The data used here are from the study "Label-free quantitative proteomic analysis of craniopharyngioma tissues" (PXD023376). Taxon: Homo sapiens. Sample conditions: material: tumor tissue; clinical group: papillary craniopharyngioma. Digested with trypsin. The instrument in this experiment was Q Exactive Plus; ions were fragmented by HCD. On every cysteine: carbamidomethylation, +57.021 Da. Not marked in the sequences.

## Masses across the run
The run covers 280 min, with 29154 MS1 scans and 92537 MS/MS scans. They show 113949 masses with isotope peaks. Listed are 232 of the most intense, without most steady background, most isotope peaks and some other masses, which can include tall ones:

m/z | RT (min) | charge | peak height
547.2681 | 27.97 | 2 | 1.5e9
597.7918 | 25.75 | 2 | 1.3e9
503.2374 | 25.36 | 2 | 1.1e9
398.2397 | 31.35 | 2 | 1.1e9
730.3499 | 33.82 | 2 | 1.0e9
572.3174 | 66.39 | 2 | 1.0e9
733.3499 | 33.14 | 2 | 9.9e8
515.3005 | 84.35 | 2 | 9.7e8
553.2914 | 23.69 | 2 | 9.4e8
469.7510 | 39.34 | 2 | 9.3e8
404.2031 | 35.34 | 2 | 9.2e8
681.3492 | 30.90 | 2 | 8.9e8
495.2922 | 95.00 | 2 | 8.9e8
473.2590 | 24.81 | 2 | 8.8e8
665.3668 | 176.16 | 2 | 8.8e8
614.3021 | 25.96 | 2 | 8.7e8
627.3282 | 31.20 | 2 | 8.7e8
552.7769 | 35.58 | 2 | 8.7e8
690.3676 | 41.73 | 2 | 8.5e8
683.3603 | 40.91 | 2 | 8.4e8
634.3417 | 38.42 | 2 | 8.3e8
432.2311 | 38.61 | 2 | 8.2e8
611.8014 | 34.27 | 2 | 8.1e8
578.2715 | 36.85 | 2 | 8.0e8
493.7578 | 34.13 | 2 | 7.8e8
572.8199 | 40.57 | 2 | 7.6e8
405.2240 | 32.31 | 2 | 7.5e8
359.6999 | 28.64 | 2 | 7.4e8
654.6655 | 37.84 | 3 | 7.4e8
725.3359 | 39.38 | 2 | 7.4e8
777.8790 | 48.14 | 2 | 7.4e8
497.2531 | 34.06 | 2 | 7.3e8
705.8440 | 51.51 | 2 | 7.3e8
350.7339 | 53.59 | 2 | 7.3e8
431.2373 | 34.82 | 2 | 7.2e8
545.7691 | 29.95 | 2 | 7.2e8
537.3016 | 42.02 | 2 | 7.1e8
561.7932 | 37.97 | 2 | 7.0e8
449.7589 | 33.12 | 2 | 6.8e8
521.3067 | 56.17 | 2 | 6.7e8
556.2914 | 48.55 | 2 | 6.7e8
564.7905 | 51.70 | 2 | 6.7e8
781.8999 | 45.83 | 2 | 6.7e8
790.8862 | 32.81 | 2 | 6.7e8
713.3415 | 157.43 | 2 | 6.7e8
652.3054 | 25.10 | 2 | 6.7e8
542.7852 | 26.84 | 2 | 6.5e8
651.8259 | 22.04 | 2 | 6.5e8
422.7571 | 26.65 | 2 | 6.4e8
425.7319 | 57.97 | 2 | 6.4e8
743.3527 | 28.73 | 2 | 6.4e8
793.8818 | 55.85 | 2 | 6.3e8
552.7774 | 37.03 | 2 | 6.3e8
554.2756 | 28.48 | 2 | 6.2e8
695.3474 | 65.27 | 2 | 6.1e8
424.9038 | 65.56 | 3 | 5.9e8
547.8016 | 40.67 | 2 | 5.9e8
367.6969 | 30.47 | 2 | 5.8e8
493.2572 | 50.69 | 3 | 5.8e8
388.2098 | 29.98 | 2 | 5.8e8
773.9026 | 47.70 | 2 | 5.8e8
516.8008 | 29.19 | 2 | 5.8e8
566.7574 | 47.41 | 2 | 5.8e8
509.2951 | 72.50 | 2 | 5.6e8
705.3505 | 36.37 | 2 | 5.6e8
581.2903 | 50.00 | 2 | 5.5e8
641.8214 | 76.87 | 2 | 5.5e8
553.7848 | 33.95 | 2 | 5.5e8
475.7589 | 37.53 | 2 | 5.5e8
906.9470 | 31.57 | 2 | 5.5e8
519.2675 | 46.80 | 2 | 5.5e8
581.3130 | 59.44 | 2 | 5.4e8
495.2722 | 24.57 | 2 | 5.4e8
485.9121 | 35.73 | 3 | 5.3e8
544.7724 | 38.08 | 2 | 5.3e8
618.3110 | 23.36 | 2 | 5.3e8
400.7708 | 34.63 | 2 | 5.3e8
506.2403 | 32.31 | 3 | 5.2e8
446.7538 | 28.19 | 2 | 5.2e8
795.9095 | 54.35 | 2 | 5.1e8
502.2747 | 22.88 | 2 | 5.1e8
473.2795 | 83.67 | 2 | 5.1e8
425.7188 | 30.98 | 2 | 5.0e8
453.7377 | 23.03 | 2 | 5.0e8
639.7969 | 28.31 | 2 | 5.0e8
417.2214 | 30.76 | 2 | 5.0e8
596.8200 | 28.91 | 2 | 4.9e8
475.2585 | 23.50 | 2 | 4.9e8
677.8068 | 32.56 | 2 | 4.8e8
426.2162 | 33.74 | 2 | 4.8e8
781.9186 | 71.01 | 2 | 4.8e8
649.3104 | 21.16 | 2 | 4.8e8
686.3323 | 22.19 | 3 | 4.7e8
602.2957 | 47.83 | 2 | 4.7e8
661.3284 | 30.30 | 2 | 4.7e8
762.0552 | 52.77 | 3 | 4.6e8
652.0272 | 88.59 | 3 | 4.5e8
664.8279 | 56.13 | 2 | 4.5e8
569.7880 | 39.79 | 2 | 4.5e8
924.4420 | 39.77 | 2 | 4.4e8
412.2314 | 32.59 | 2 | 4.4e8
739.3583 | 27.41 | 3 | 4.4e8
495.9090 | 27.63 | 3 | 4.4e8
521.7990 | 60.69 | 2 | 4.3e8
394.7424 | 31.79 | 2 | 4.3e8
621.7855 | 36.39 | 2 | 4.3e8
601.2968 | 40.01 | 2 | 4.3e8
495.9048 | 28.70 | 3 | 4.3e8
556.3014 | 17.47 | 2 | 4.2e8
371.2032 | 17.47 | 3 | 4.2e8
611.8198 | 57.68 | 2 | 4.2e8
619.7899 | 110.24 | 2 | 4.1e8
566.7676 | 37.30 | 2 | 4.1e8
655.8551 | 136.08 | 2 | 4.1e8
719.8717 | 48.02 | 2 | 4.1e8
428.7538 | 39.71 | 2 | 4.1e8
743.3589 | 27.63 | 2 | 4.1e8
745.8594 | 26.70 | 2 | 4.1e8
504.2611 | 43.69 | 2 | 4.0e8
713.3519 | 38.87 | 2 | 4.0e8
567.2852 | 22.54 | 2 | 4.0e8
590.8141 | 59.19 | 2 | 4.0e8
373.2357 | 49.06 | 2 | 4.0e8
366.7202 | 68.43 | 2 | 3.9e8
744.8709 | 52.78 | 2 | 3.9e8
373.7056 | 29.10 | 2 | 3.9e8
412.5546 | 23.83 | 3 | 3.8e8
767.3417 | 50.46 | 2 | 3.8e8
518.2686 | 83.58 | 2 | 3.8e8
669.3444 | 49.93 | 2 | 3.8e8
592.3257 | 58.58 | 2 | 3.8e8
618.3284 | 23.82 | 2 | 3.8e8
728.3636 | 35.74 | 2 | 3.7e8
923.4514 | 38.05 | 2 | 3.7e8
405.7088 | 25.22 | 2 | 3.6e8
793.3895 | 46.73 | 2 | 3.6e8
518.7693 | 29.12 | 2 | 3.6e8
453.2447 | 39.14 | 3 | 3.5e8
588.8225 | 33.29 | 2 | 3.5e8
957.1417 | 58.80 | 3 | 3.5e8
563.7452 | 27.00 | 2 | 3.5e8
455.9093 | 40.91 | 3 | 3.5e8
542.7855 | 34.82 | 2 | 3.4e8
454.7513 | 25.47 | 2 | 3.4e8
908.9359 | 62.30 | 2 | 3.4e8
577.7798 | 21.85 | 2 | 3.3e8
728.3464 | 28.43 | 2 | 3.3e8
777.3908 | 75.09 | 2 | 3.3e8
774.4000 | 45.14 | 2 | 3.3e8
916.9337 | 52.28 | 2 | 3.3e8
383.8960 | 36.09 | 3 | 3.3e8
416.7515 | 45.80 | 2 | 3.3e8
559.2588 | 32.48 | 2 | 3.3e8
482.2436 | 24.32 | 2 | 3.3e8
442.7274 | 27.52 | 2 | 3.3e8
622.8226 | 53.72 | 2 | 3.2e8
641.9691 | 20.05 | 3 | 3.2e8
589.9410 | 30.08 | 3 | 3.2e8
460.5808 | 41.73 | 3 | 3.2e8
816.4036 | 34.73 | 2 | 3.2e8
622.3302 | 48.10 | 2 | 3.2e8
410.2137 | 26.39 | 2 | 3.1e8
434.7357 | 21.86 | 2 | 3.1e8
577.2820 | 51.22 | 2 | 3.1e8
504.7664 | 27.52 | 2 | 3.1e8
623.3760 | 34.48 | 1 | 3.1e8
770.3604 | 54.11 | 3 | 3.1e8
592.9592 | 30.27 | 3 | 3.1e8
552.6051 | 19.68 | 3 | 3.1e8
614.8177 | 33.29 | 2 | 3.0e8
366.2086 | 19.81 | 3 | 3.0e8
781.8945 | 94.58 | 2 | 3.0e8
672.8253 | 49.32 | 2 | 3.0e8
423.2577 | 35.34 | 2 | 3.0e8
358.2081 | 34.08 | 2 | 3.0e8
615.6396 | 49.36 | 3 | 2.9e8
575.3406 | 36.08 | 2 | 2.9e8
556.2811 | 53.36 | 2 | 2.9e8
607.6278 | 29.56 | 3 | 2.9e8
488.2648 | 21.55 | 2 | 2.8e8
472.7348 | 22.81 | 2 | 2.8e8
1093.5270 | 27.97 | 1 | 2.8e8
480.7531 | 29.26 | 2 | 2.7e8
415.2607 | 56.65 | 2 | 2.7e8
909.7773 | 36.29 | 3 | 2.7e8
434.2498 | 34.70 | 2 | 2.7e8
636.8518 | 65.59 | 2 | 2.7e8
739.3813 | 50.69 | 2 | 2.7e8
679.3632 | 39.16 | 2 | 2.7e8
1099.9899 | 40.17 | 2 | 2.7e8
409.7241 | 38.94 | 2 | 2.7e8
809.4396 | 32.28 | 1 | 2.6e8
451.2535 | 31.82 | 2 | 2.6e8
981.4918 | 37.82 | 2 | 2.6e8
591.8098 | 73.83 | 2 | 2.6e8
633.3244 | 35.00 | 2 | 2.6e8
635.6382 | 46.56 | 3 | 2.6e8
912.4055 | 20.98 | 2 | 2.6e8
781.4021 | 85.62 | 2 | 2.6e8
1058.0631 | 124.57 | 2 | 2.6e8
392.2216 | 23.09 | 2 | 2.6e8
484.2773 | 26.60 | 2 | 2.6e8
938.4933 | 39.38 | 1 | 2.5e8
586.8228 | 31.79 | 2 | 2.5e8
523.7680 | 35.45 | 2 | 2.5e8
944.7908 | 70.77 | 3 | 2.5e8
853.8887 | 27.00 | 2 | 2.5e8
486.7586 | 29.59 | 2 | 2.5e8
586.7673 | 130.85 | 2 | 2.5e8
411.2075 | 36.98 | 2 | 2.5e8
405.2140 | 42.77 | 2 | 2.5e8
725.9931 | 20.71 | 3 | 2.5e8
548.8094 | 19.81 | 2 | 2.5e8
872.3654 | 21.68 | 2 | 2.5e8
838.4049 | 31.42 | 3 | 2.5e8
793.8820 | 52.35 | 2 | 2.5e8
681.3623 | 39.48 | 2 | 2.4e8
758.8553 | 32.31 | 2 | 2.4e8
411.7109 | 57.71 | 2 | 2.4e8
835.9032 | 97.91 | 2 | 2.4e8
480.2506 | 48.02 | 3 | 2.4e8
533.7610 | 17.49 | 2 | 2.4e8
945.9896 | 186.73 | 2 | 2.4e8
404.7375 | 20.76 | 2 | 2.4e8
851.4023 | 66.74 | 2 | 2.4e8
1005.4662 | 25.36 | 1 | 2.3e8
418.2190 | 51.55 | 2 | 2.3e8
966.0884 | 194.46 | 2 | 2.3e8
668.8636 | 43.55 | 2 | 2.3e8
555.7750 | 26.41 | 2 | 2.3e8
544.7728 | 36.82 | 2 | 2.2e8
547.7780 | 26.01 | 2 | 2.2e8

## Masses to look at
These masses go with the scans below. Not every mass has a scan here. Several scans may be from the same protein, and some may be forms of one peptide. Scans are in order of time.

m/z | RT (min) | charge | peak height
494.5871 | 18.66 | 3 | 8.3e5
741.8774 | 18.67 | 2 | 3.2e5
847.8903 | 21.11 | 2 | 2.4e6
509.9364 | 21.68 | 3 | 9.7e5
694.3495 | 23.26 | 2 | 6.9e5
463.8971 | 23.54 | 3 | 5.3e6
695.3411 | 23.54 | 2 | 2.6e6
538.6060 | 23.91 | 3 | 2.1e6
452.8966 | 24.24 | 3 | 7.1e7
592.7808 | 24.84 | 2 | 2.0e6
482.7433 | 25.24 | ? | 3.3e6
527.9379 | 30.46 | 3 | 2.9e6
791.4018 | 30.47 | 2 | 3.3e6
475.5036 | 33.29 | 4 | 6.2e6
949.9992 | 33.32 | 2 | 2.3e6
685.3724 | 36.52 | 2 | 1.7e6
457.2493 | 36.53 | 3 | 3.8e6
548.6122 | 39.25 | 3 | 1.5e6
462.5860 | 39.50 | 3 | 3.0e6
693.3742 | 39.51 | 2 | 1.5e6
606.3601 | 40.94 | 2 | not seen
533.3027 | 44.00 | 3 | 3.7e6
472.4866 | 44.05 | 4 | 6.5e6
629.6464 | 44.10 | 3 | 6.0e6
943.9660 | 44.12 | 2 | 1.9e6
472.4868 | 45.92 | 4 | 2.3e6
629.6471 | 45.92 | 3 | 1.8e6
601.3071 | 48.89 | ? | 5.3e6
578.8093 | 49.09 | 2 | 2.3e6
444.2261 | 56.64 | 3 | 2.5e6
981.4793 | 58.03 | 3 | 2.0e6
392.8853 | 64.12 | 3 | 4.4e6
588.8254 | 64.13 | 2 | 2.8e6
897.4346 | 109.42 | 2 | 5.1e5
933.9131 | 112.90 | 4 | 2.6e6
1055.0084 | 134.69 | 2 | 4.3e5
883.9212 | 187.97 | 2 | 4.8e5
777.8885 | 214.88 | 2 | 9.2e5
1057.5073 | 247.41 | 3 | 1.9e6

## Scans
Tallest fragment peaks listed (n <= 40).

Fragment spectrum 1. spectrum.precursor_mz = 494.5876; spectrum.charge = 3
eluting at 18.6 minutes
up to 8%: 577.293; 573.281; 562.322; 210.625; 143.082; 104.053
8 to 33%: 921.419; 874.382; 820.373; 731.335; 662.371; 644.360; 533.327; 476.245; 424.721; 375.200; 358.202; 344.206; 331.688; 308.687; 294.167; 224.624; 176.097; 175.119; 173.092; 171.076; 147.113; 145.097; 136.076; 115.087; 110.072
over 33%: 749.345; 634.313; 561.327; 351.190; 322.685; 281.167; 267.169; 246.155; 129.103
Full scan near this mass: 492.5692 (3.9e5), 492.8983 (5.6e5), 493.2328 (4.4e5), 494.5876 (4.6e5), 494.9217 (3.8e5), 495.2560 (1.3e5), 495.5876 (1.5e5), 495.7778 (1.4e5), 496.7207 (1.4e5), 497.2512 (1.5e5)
Call: RHGPLTADGTTEAR (99%)
Fragment assignments:
175.12	y1
246.16	y2
375.20	y3
476.25	y4
577.29	y5
634.31	y6
749.35	y7
820.37	y8
921.42	y9
294.17	b2
351.19	b3
176.10	b3++
224.62	b4++
561.33	b5
281.17	b5++
662.37	b6
331.69	b6++
424.72	b8++
731.34	y7-H2O
644.36	b6-H2O
322.69	b6-H2O++
358.20	b7-H2O++
533.33	a5
145.10	int. TA-CO
173.09	int. TA
110.07	immonium H

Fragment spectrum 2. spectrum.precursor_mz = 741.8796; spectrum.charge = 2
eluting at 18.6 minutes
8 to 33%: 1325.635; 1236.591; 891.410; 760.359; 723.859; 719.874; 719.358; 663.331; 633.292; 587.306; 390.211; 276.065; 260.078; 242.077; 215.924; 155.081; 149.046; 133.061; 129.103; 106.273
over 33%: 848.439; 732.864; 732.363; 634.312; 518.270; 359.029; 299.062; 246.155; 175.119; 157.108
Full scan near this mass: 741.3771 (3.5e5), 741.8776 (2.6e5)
Call: RHGPLTADGTTEAR with an M+1 precursor (80%)
Fragment assignments:
175.12	y1
246.16	y2
634.31	y6
1325.64	y13
663.33	y13++
848.44	b8
1236.59	b12
157.11	y1-H2O
732.36	precursor-H2O++
732.86	precursor-NH3++
155.08	int. GP

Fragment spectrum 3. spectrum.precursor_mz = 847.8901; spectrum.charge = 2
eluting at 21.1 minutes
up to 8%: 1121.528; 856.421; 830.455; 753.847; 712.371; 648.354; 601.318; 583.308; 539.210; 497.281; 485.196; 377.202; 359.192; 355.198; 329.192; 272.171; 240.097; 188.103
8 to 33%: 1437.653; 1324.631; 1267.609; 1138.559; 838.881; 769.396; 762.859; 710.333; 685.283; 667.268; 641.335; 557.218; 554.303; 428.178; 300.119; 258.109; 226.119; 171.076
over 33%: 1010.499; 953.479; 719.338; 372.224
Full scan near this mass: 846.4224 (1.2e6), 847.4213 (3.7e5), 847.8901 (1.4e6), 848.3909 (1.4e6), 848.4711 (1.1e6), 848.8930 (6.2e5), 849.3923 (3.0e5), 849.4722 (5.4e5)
Call: GEVGDVGSM[Oxidation]GPHGAPGPR with an M+2 precursor (45%) or GEVGDVGSMGP[Oxidation]HGAPGPR with an M+2 precursor (5%)
Positional isomers that this scan does not fully resolve.
Fragment assignments, assuming the first:
272.17	y2
329.19	y3
497.28	y5
554.30	y6
753.85	y16++

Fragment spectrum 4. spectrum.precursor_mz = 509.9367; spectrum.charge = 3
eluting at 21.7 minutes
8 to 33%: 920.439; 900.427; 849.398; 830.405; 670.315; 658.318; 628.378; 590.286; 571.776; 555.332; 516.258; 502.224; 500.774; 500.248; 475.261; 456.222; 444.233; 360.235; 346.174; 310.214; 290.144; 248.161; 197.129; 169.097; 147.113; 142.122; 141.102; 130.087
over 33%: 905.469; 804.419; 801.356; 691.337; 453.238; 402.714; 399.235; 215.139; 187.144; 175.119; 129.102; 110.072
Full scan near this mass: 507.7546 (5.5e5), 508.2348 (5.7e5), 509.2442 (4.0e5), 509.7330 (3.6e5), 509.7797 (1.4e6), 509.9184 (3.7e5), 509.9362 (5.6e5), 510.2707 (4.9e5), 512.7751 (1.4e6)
Call: Q[Deamidated]IRTKVMDVHDGK (85%)
Fragment assignments:
147.11	y1
456.22	y4
670.32	y6
801.36	y7
900.43	y8
399.24	b3
628.38	b5
129.10	y1-H2O
130.09	y1-NH3
215.14	a2
110.07	immonium H

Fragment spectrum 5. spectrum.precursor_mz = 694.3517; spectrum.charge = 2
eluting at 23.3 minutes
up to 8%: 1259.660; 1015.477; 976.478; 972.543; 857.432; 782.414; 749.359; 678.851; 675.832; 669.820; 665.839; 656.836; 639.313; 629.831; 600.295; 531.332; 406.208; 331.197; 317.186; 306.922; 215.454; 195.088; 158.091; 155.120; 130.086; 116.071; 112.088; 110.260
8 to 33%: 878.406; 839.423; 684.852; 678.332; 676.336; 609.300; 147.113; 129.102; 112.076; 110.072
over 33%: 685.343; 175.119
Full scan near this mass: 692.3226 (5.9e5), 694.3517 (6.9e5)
Call: GLP[Oxidation]GAHGPP[Oxidation]GPTGP[Oxidation]K (45%) or GLP[Oxidation]GAHGPPGP[Oxidation]TGP[Oxidation]K (20%) or GLP[Oxidation]GAHGPP[Oxidation]GP[Oxidation]TGPK (5%)
Positional isomers that this scan does not fully resolve.
Fragment assignments, assuming the first:
147.11	y1
317.19	y3
685.34	y7
782.41	y8
839.42	y9
976.48	y10
609.30	y13++
665.84	y14++
129.10	y1-H2O
130.09	y1-NH3
600.30	y13-H2O++
656.84	y14-H2O++
195.09	int. HG
110.07	immonium H

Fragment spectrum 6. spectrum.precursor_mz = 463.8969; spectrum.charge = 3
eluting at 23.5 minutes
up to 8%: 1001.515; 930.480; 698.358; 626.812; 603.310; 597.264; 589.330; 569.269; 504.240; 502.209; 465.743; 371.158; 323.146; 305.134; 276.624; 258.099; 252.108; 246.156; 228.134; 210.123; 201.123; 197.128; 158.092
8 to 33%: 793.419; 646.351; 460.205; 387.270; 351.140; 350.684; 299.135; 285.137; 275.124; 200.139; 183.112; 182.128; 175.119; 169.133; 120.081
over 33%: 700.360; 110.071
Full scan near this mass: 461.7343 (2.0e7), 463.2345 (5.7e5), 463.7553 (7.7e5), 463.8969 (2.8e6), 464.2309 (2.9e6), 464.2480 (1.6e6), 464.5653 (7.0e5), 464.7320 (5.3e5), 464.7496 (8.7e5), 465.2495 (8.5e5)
Call: HHNAHFGSDLVR (99%)
Fragment assignments:
175.12	y1
387.27	y3
589.33	y5
646.35	y6
793.42	y7
930.48	y8
465.74	y8++
1001.52	y9
626.81	y11++
275.12	b2
460.21	b4
597.26	b5
299.14	b5++
502.21	b9++
158.09	y1-NH3
371.16	b3-H2O
569.27	a5
252.11	int. HN
323.15	int. HNA
110.07	immonium H
120.08	immonium F

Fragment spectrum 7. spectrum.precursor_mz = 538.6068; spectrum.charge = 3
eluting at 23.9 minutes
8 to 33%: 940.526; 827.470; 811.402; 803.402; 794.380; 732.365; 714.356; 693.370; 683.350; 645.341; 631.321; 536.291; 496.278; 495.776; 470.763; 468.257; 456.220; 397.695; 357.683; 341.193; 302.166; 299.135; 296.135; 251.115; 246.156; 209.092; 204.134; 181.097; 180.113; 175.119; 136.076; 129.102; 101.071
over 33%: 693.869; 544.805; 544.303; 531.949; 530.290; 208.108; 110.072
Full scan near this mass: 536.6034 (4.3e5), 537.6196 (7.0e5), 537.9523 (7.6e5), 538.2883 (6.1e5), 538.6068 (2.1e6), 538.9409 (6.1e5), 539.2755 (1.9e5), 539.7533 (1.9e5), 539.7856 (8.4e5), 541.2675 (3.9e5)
Call: VRPDYTAQNLDHGK (99%)
Fragment assignments:
204.13	y2
341.19	y3
456.22	y4
683.35	y6
811.40	y7
468.26	b4
631.32	b5
732.37	b6
803.40	b7
129.10	y1-H2O
794.38	y7-NH3
397.70	y7-NH3++
714.36	b6-H2O
357.68	b6-H2O++
101.07	immonium Q
110.07	immonium H
136.08	immonium Y

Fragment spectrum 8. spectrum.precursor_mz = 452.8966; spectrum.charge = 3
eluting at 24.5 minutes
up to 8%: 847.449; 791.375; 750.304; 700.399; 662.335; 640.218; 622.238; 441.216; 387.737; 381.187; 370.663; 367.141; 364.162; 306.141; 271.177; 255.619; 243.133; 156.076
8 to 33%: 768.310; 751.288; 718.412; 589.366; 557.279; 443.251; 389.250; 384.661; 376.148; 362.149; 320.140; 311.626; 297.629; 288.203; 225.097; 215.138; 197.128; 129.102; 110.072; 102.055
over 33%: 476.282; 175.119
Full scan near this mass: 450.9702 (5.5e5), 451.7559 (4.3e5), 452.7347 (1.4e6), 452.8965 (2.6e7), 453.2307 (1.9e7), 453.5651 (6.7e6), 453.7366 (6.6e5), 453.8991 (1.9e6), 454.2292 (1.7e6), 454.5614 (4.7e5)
Call: AAM[Oxidation]YSVEITVEK (50%) or ETSGTQGIEGHLK (15%)
More than one sequence is compatible with the scan.
Fragment assignments, assuming the first:
589.37	y5
718.41	y6
768.31	b7
129.10	y1-H2O
700.40	y6-H2O
750.30	b7-H2O
102.06	immonium E

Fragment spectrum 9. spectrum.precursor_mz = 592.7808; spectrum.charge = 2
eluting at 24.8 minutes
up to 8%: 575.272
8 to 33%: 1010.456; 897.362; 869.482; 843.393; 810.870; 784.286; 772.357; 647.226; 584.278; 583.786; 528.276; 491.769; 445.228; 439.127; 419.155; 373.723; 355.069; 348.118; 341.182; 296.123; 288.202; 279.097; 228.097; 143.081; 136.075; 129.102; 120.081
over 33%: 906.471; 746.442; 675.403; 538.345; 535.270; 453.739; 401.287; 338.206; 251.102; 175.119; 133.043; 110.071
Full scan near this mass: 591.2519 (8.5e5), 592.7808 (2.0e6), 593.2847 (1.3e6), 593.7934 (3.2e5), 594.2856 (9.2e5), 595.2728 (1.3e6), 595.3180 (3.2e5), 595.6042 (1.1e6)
Call: DYCAHHLIR (90%)
Fragment assignments:
175.12	y1
288.20	y2
401.29	y3
538.35	y4
675.40	y5
338.21	y5++
746.44	y6
373.72	y6++
906.47	y7
453.74	y7++
535.27	y8++
279.10	b2
439.13	b3
647.23	b5
784.29	b6
897.36	b7
1010.46	b8
445.23	y7-NH3++
251.10	a2
110.07	immonium H
133.04	immonium C(cam)
136.08	immonium Y

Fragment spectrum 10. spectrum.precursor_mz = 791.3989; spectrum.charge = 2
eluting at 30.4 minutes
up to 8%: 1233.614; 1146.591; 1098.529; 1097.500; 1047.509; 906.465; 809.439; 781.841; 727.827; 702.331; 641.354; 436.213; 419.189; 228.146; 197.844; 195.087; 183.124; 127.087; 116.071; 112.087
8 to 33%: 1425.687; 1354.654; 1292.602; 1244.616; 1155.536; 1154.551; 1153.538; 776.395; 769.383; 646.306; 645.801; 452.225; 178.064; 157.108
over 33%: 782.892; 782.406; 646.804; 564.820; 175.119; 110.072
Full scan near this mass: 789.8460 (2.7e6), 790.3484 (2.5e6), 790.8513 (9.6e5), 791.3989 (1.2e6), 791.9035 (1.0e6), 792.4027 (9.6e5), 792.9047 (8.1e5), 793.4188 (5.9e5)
Call: RAPSTYGGGLSVSSSR (90%)
Fragment assignments:
175.12	y1
436.21	y4
906.47	y10
1354.65	y14
1425.69	y15
228.15	b2
1047.51	b11
1146.59	b12
1233.61	b13
157.11	y1-H2O
419.19	y4-NH3
1153.54	y12-NH3
782.41	precursor-H2O++
782.89	precursor-NH3++
112.09	immonium R-NH3
1154.55	y12-NH3 iso1

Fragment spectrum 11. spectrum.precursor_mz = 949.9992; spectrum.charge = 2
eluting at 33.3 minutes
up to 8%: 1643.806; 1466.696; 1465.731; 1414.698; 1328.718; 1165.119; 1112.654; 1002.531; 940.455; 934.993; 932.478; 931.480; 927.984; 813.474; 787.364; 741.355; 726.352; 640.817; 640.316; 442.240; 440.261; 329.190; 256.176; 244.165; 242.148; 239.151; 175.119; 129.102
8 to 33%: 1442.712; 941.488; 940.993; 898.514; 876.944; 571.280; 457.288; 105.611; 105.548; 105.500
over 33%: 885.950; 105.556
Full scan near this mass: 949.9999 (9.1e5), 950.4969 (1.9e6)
Call: VRGEESEVTVGGLEPGRK (90%)
Fragment assignments:
457.29	y4
1112.65	y11
1328.72	y13
1643.81	y16
256.18	b2
442.24	b4
571.28	b5
787.36	b7
1442.71	b14
876.94	b17++
129.10	y1-H2O
440.26	y4-NH3
239.15	b2-NH3
940.99	precursor-H2O++
941.49	precursor-NH3++

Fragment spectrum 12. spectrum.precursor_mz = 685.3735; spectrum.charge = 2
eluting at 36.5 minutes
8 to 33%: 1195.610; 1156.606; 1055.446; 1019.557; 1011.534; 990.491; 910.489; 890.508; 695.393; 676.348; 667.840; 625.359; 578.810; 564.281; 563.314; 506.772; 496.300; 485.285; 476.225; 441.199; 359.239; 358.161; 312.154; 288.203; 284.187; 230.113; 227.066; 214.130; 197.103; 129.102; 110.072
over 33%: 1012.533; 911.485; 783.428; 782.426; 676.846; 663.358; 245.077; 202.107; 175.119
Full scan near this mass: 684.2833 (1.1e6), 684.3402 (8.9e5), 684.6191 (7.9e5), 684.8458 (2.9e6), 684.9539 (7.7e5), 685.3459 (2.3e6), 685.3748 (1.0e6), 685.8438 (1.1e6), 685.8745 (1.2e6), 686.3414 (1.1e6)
Call: GRHETTWTILR (99%)
Fragment assignments:
175.12	y1
288.20	y2
890.51	y7
1019.56	y8
1156.61	y9
578.81	y9++
214.13	b2
197.10	b2-NH3
476.23	b8-H2O++
110.07	immonium H
Likely interfering peptide: EDITQSAQHALR, charge 2, m/z 684.85; its peaks: b2 245.08, b3 358.16, y3 359.24, y4 496.30, y6 695.39, y7 782.43, y8 910.49, y9 1011.53

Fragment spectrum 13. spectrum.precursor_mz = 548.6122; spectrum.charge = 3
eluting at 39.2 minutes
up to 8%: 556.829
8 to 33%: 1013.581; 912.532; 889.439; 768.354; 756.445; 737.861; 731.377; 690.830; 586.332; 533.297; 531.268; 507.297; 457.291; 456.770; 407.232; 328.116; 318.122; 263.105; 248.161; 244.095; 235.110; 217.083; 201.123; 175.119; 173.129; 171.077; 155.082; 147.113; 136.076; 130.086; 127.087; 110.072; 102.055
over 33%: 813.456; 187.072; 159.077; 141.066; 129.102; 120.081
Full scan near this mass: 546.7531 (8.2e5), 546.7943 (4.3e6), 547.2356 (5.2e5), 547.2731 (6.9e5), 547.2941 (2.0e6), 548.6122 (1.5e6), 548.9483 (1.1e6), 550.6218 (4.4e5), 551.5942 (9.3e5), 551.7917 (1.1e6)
Call: GEESEVTVGGLEPGRK (99%)
Fragment assignments:
147.11	y1
457.29	y4
586.33	y5
756.45	y7
813.46	y8
407.23	y8++
912.53	y9
456.77	y9++
1013.58	y10
507.30	y10++
556.83	y11++
187.07	b2
129.10	y1-H2O
130.09	y1-NH3
159.08	a2
102.06	immonium E

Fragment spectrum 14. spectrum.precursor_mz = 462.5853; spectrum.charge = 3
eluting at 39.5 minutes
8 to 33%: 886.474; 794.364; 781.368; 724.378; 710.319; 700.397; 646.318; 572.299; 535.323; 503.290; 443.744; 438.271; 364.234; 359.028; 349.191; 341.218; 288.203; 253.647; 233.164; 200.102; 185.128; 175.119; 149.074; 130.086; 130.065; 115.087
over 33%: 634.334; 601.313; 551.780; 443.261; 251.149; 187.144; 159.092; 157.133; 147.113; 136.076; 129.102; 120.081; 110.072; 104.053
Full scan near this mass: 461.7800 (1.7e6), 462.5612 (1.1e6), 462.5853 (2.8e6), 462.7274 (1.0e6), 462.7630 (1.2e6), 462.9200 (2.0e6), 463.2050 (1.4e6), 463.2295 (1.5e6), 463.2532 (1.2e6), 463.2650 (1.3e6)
Call: ALVSEWKEPQAK (99%)
Fragment assignments:
147.11	y1
443.26	y4
572.30	y5
700.40	y6
886.47	y7
443.74	y7++
551.78	y9++
601.31	y10++
185.13	b2
129.10	y1-H2O
130.09	y1-NH3
157.13	a2
159.09	immonium W

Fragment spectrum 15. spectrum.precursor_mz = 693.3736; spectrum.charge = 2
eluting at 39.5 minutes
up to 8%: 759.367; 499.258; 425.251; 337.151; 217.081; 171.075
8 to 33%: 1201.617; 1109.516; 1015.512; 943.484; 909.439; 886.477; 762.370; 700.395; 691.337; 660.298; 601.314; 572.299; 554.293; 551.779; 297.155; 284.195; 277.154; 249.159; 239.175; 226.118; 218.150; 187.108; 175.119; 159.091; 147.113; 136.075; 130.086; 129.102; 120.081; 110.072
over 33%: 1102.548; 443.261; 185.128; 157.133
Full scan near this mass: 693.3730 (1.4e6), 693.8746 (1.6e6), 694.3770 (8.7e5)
The same neutral mass as scan 14, in a different charge state and at about the same time. Recurring here: scan 14's b2, y1, y4, y5, y6, y7, y9++ and y10++.
Call: ALVSEWKEPQAK (99%)
Fragment assignments:
147.11	y1
218.15	y2
443.26	y4
572.30	y5
700.40	y6
886.48	y7
1015.51	y8
1102.55	y9
551.78	y9++
1201.62	y10
601.31	y10++
185.13	b2
284.20	b3
943.48	b8
129.10	y1-H2O
130.09	y1-NH3
425.25	y4-H2O
554.29	y5-H2O
499.26	y8-H2O++
157.13	a2
187.11	int. VS
217.08	int. SE
226.12	int. PQ
297.16	int. PQA
159.09	immonium W

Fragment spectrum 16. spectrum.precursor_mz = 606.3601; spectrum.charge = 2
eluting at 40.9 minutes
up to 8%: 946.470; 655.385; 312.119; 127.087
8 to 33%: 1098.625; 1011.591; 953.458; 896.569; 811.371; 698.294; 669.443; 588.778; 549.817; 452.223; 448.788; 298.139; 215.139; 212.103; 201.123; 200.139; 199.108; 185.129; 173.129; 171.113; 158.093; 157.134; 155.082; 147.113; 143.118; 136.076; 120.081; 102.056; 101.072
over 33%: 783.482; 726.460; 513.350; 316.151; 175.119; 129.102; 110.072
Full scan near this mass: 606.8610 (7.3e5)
Call: ISDLGGGVPLRK (99%)
Fragment assignments:
147.11	y1
513.35	y4
669.44	y6
726.46	y7
783.48	y8
896.57	y9
448.79	y9++
1011.59	y10
1098.63	y11
549.82	y11++
201.12	b2
316.15	b3
129.10	y1-H2O
298.14	b3-H2O
173.13	a2
143.12	int. LG-CO
171.11	int. LG

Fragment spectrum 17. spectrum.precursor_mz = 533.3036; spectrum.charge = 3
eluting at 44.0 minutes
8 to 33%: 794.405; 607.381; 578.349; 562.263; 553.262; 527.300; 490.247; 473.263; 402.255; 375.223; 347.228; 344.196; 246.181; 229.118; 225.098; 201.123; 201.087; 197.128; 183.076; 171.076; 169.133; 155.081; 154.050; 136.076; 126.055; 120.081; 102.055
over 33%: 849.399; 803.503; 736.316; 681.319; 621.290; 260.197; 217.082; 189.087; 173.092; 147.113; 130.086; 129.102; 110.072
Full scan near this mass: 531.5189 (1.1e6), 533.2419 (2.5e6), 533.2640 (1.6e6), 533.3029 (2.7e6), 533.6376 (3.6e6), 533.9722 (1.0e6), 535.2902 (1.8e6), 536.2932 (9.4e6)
Call: EAEIHSKPVFITVK (99%)
Fragment assignments:
147.11	y1
246.18	y2
347.23	y3
607.38	y5
803.50	y7
402.26	y7++
578.35	y10++
201.09	b2
129.10	y1-H2O
130.09	y1-NH3
183.08	b2-H2O
562.26	b5-H2O
102.06	a1
173.09	a2
527.30	precursor-H2O+++
344.20	int. PVF
110.07	immonium H
120.08	immonium F

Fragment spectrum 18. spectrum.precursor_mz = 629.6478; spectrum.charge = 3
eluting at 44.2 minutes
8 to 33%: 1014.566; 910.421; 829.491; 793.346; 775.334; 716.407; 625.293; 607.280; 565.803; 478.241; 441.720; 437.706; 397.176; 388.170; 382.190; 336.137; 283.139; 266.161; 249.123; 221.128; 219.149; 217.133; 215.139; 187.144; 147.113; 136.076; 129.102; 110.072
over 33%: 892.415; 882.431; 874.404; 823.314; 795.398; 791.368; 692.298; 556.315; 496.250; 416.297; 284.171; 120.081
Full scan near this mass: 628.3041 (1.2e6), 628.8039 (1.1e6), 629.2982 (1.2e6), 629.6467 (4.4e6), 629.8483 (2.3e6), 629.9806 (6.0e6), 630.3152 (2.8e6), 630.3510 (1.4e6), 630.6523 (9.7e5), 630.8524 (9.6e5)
Call: VPGHEDGVTISGLEPDHK (99%)
Fragment assignments:
147.11	y1
284.17	y2
496.25	y4
625.29	y5
795.40	y7
882.43	y8
441.72	y8++
692.30	b7
791.37	b8
892.42	b9
129.10	y1-H2O
266.16	y2-H2O
478.24	y4-H2O
607.28	y5-H2O
874.40	b9-H2O
437.71	b9-H2O++
187.14	int. TI-CO
215.14	int. TI
110.07	immonium H

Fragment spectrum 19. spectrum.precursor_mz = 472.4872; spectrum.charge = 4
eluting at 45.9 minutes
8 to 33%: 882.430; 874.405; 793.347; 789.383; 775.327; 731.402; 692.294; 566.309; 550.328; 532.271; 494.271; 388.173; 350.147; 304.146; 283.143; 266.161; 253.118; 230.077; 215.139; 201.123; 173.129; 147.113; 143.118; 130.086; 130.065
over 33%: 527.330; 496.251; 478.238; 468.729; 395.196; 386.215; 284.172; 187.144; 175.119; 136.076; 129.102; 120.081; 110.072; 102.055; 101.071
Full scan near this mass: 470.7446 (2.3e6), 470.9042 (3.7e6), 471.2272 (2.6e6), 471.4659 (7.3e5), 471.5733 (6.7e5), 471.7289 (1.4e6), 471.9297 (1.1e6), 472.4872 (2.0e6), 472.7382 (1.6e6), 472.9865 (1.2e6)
The same neutral mass as scan 18, at another charge, but 2 min later. Recurring here: scan 18's b7, y1, y2, y4 and y8.
Call: VPGHEDGVTISGLEPDHK (90%)
Fragment assignments:
147.11	y1
284.17	y2
496.25	y4
882.43	y8
692.29	b7
129.10	y1-H2O
130.09	y1-NH3
266.16	y2-H2O
478.24	y4-H2O
304.15	y5-H2O++
874.41	b9-H2O
350.15	int. PDH
102.06	immonium E
110.07	immonium H

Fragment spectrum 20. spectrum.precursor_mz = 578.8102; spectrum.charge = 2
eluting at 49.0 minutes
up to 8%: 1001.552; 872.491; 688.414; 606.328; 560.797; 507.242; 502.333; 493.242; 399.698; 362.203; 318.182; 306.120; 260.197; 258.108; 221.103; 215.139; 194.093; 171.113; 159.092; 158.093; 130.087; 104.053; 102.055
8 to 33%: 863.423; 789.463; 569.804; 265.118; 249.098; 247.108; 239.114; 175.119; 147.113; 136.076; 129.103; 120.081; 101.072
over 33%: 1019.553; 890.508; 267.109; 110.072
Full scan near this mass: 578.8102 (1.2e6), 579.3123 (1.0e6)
Relative to scan 12, this peptide measures about 213.13 Da lighter. Shared peaks include scan 12's y1, y7 and y8.
Call: HETTWTILR (99%)
Fragment assignments:
175.12	y1
502.33	y4
688.41	y5
789.46	y6
890.51	y7
1019.55	y8
267.11	b2
158.09	y1-NH3
872.49	y7-H2O
249.10	b2-H2O
239.11	a2
569.80	precursor-H2O++
215.14	int. TI
102.06	immonium E
110.07	immonium H
159.09	immonium W

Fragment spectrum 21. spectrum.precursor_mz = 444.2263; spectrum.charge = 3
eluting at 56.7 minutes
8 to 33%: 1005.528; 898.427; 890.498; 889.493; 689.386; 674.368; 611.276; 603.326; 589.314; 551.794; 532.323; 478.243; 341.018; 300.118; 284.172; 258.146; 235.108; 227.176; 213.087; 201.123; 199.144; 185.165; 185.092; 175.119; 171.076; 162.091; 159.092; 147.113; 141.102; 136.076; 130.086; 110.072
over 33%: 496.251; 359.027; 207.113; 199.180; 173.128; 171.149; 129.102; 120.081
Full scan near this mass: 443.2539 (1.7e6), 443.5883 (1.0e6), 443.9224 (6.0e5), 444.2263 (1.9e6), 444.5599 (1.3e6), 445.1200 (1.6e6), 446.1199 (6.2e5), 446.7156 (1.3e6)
Call: SFVVSSLDPDHK (99%)
Fragment assignments:
147.11	y1
284.17	y2
496.25	y4
611.28	y5
898.43	y8
235.11	b2
129.10	y1-H2O
130.09	y1-NH3
478.24	y4-H2O
207.11	a2
110.07	immonium H
120.08	immonium F

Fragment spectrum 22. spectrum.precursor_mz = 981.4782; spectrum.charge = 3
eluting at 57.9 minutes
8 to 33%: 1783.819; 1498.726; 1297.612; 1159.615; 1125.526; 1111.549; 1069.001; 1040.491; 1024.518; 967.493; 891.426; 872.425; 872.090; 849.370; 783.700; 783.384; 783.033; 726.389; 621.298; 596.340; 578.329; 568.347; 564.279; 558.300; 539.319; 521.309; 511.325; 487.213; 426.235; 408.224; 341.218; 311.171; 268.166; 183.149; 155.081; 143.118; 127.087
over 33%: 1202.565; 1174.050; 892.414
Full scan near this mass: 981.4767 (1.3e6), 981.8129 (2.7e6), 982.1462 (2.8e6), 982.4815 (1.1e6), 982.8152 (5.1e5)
Call: VGDPPQPLPEEPMEVQGAERASPEPQR with an M+2 precursor (60%)
Fragment assignments:
891.43	y16++
1069.00	y19++
1125.53	y20++
1174.05	y21++
1783.82	b17-NH3

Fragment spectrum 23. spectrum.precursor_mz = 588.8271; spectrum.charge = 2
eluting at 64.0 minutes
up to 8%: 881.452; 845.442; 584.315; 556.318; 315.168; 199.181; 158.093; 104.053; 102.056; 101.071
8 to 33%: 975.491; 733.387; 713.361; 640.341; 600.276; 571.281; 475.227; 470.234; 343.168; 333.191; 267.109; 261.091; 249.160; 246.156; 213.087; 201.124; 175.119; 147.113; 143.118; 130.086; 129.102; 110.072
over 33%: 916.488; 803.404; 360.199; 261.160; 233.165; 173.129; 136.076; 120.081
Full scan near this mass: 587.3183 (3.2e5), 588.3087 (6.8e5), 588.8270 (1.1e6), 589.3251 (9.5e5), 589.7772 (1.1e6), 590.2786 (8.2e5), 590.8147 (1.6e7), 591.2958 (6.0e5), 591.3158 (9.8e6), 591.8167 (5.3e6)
Call: FLLYGLHEGK (99%)
Fragment assignments:
147.11	y1
470.23	y4
640.34	y6
803.40	y7
916.49	y8
261.16	b2
129.10	y1-H2O
130.09	y1-NH3
315.17	y3-H2O
233.17	a2
267.11	int. HE
102.06	immonium E
110.07	immonium H
120.08	immonium F
136.08	immonium Y

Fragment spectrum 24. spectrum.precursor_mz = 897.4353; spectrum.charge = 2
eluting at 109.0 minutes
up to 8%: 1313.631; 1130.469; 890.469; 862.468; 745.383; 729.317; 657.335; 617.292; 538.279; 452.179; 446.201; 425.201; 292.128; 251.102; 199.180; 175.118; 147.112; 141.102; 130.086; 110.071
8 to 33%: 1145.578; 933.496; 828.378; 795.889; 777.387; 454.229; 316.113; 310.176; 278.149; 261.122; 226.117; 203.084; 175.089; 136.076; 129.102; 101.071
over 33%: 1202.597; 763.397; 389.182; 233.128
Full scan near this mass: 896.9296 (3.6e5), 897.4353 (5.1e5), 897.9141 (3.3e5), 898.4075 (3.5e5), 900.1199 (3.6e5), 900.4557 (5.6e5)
Call: no peptide assigned

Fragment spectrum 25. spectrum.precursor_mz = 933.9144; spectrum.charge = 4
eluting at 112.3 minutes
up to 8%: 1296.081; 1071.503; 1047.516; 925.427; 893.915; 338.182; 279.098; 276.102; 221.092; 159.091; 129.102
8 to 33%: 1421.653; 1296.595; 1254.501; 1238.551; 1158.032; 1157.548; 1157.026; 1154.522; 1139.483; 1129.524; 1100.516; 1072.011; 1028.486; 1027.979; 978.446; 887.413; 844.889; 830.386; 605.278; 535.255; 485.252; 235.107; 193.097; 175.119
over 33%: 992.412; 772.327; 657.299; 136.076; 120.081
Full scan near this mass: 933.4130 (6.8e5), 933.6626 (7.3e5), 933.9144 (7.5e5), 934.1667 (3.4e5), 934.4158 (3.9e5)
Call: no reliable match

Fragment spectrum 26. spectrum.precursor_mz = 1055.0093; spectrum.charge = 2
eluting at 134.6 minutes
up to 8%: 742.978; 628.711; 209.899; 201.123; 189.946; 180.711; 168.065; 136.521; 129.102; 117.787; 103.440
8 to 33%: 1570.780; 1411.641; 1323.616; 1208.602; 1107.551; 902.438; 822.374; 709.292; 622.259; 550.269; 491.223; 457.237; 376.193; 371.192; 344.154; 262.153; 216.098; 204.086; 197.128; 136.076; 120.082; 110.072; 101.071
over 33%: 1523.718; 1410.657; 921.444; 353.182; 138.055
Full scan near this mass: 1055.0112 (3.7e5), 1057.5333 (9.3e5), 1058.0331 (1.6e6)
Call: ELQSQISDTSVVLSMDNSR (99%)
Fragment assignments:
262.15	y2
376.19	y3
491.22	y4
622.26	y5
709.29	y6
822.37	y7
921.44	y8
1107.55	y10
1208.60	y11
1323.62	y12
1410.66	y13
1523.72	y14
371.19	b3
353.18	b3-H2O
201.12	int. IS
216.10	int. QS
344.15	int. QSQ
457.24	int. LQSQ
101.07	immonium Q

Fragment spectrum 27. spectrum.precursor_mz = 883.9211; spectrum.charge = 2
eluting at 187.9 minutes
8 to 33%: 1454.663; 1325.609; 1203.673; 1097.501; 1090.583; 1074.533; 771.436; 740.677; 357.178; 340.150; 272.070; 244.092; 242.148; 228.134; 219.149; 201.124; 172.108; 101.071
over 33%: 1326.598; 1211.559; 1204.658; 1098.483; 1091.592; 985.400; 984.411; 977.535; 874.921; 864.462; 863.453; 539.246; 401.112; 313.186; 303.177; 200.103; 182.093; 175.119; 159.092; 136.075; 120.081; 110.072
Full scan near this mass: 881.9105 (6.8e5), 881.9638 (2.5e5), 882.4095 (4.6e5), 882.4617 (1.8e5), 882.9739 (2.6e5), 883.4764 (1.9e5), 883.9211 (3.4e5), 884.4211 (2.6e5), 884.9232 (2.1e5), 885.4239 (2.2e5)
Call: QALQDLLSEYMGN[Deamidated]AGR (95%)
Fragment assignments:
175.12	y1
303.18	y3
985.40	y9
1098.48	y10
1326.60	y12
1454.66	y13
200.10	b2
313.19	b3
182.09	b2-H2O
539.25	b5-NH3
101.07	a1
172.11	a2
874.92	precursor-H2O++
201.12	int. LS
242.15	int. LQ
244.09	int. QD
357.18	int. LQD
136.08	immonium Y

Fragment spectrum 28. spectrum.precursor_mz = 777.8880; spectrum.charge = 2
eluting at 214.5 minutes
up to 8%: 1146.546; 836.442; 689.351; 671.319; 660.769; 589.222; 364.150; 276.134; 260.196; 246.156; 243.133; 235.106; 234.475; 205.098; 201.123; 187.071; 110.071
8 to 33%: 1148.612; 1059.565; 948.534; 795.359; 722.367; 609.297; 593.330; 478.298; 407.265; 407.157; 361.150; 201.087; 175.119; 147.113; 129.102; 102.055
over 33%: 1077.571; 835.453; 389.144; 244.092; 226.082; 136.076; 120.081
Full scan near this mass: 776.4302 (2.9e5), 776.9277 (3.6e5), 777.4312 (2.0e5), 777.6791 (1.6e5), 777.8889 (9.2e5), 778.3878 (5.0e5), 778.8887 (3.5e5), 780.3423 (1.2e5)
Call: ENYAELLEDAFLK (99%)
Fragment assignments:
147.11	y1
260.20	y2
407.27	y3
478.30	y4
593.33	y5
722.37	y6
835.45	y7
948.53	y8
1077.57	y9
1148.61	y10
244.09	b2
407.16	b3
129.10	y1-H2O
1059.57	y9-H2O
226.08	b2-H2O
389.14	b3-H2O
589.22	b5-H2O
102.06	a1
187.07	int. DA
201.09	int. AE
235.11	int. YA
243.13	int. EL
364.15	int. YAE
120.08	immonium F
136.08	immonium Y

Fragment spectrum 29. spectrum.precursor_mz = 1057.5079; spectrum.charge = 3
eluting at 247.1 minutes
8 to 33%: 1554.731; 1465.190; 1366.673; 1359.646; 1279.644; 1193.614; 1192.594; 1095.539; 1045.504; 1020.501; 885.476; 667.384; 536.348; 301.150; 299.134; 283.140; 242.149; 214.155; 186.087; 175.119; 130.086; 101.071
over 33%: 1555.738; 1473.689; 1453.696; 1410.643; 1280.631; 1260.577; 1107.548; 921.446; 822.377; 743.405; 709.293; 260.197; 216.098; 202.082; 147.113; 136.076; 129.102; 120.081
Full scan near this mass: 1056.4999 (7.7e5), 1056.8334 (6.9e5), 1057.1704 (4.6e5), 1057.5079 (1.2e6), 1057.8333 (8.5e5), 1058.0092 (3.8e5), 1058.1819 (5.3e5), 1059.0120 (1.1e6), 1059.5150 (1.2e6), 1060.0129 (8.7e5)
Call: QLYEEEIRELQ[Deamidated]SQISDTSVVLSMDNSR (40%) or QLYEEEIRELQSQ[Deamidated]ISDTSVVLSMDNSR (30%) or QLYEEEIR[Deamidated]ELQSQISDTSVVLSMDNSR (10%)
Positional isomers that this scan does not fully resolve.
Fragment assignments, assuming the first:
175.12	y1
709.29	y6
822.38	y7
921.45	y8
1107.55	y10
1410.64	y13
1465.19	y25++
242.15	b2
101.07	a1
214.16	a2
136.08	immonium Y

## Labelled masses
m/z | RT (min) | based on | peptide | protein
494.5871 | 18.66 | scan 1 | RHGPLTADGTTEAR | TNXB
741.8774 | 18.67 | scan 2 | RHGPLTADGTTEAR with an M+1 precursor (uncertain) | TNXB, if the peptide is right
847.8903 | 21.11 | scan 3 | GEVGDVGSM[Oxidation]GPHGAPGPR with an M+2 precursor (only a guess) | COL5A3, if the peptide is right
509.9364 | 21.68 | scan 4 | Q[Deamidated]IRTKVMDVHDGK | KRT14 (or a close relative)
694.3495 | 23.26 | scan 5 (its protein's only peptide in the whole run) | GLP[Oxidation]GAHGPP[Oxidation]GPTGP[Oxidation]K (only a guess) | COL8A2, if the peptide is right (rests on one peptide)
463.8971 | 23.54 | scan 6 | HHNAHFGSDLVR | SYTL1
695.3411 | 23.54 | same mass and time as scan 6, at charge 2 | HHNAHFGSDLVR | SYTL1
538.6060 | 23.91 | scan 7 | VRPDYTAQNLDHGK | MRPS34
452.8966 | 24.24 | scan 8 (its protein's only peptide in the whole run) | AAM[Oxidation]YSVEITVEK (uncertain) | PALM, if the peptide is right (rests on one peptide)
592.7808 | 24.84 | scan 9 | DYCAHHLIR | NDUFB7
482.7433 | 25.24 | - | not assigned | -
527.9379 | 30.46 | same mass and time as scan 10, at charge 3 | RAPSTYGGGLSVSSSR | KRT14 (or a close relative)
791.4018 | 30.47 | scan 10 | RAPSTYGGGLSVSSSR | KRT14 (or a close relative)
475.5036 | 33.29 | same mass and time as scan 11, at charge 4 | VRGEESEVTVGGLEPGRK | TNXB
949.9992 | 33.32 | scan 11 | VRGEESEVTVGGLEPGRK | TNXB
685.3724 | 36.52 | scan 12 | GRHETTWTILR | RHOT2
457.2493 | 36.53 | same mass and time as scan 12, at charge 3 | GRHETTWTILR | RHOT2
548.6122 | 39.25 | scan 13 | GEESEVTVGGLEPGRK | TNXB
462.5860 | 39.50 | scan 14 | ALVSEWKEPQAK | DDB1
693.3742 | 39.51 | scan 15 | ALVSEWKEPQAK | DDB1
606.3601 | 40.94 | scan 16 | ISDLGGGVPLRK | PDK3
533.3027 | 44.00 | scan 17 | EAEIHSKPVFITVK | PTGFRN
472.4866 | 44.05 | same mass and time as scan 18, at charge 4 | VPGHEDGVTISGLEPDHK | TNXB
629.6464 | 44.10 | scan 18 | VPGHEDGVTISGLEPDHK | TNXB
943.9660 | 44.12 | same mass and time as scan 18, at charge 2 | VPGHEDGVTISGLEPDHK | TNXB
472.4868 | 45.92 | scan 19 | VPGHEDGVTISGLEPDHK | TNXB
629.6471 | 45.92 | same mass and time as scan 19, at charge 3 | VPGHEDGVTISGLEPDHK | TNXB
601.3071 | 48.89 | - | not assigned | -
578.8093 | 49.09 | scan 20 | HETTWTILR | RHOT2
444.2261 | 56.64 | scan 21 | SFVVSSLDPDHK | TNXB
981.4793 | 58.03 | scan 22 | VGDPPQPLPEEPMEVQGAERASPEPQR with an M+2 precursor (uncertain) | BAG6, if the peptide is right
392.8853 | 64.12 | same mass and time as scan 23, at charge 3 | FLLYGLHEGK | TNXB (or a close relative)
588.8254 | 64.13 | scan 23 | FLLYGLHEGK | TNXB (or a close relative)
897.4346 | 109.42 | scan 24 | not assigned | -
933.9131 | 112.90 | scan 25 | not assigned | -
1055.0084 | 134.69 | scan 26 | ELQSQISDTSVVLSMDNSR | KRT8 (or a close relative)
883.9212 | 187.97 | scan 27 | QALQDLLSEYMGN[Deamidated]AGR | CTNNA1
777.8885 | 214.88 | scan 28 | ENYAELLEDAFLK | COL6A1
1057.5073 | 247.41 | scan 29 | QLYEEEIRELQ[Deamidated]SQISDTSVVLSMDNSR (only a guess) | KRT8 (or a close relative), if the peptide is right

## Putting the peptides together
- Scans 1, 11, 13, 18, 19, 21 and 23: 6 peptides of Tenascin-X (TNXB, P22105). These scans cover residues 1211-1222, 1749-1762, 2143-2158, 2240-2257, 2782-2799 and 3622-3631 of its 4244 residues. 1 of the peptides could also come from a close relative. Scan 2 may belong here too.
- Scans 4 and 10: 2 peptides of Keratin, type I cytoskeletal 14 (KRT14, P02533). These scans cover residues 41-56 and 447-459 of its 472 residues.
- Scans 12 and 20: 2 peptides of Mitochondrial Rho GTPase 2 (RHOT2, Q8IXI1). These scans cover residues 262-272 of its 618 residues.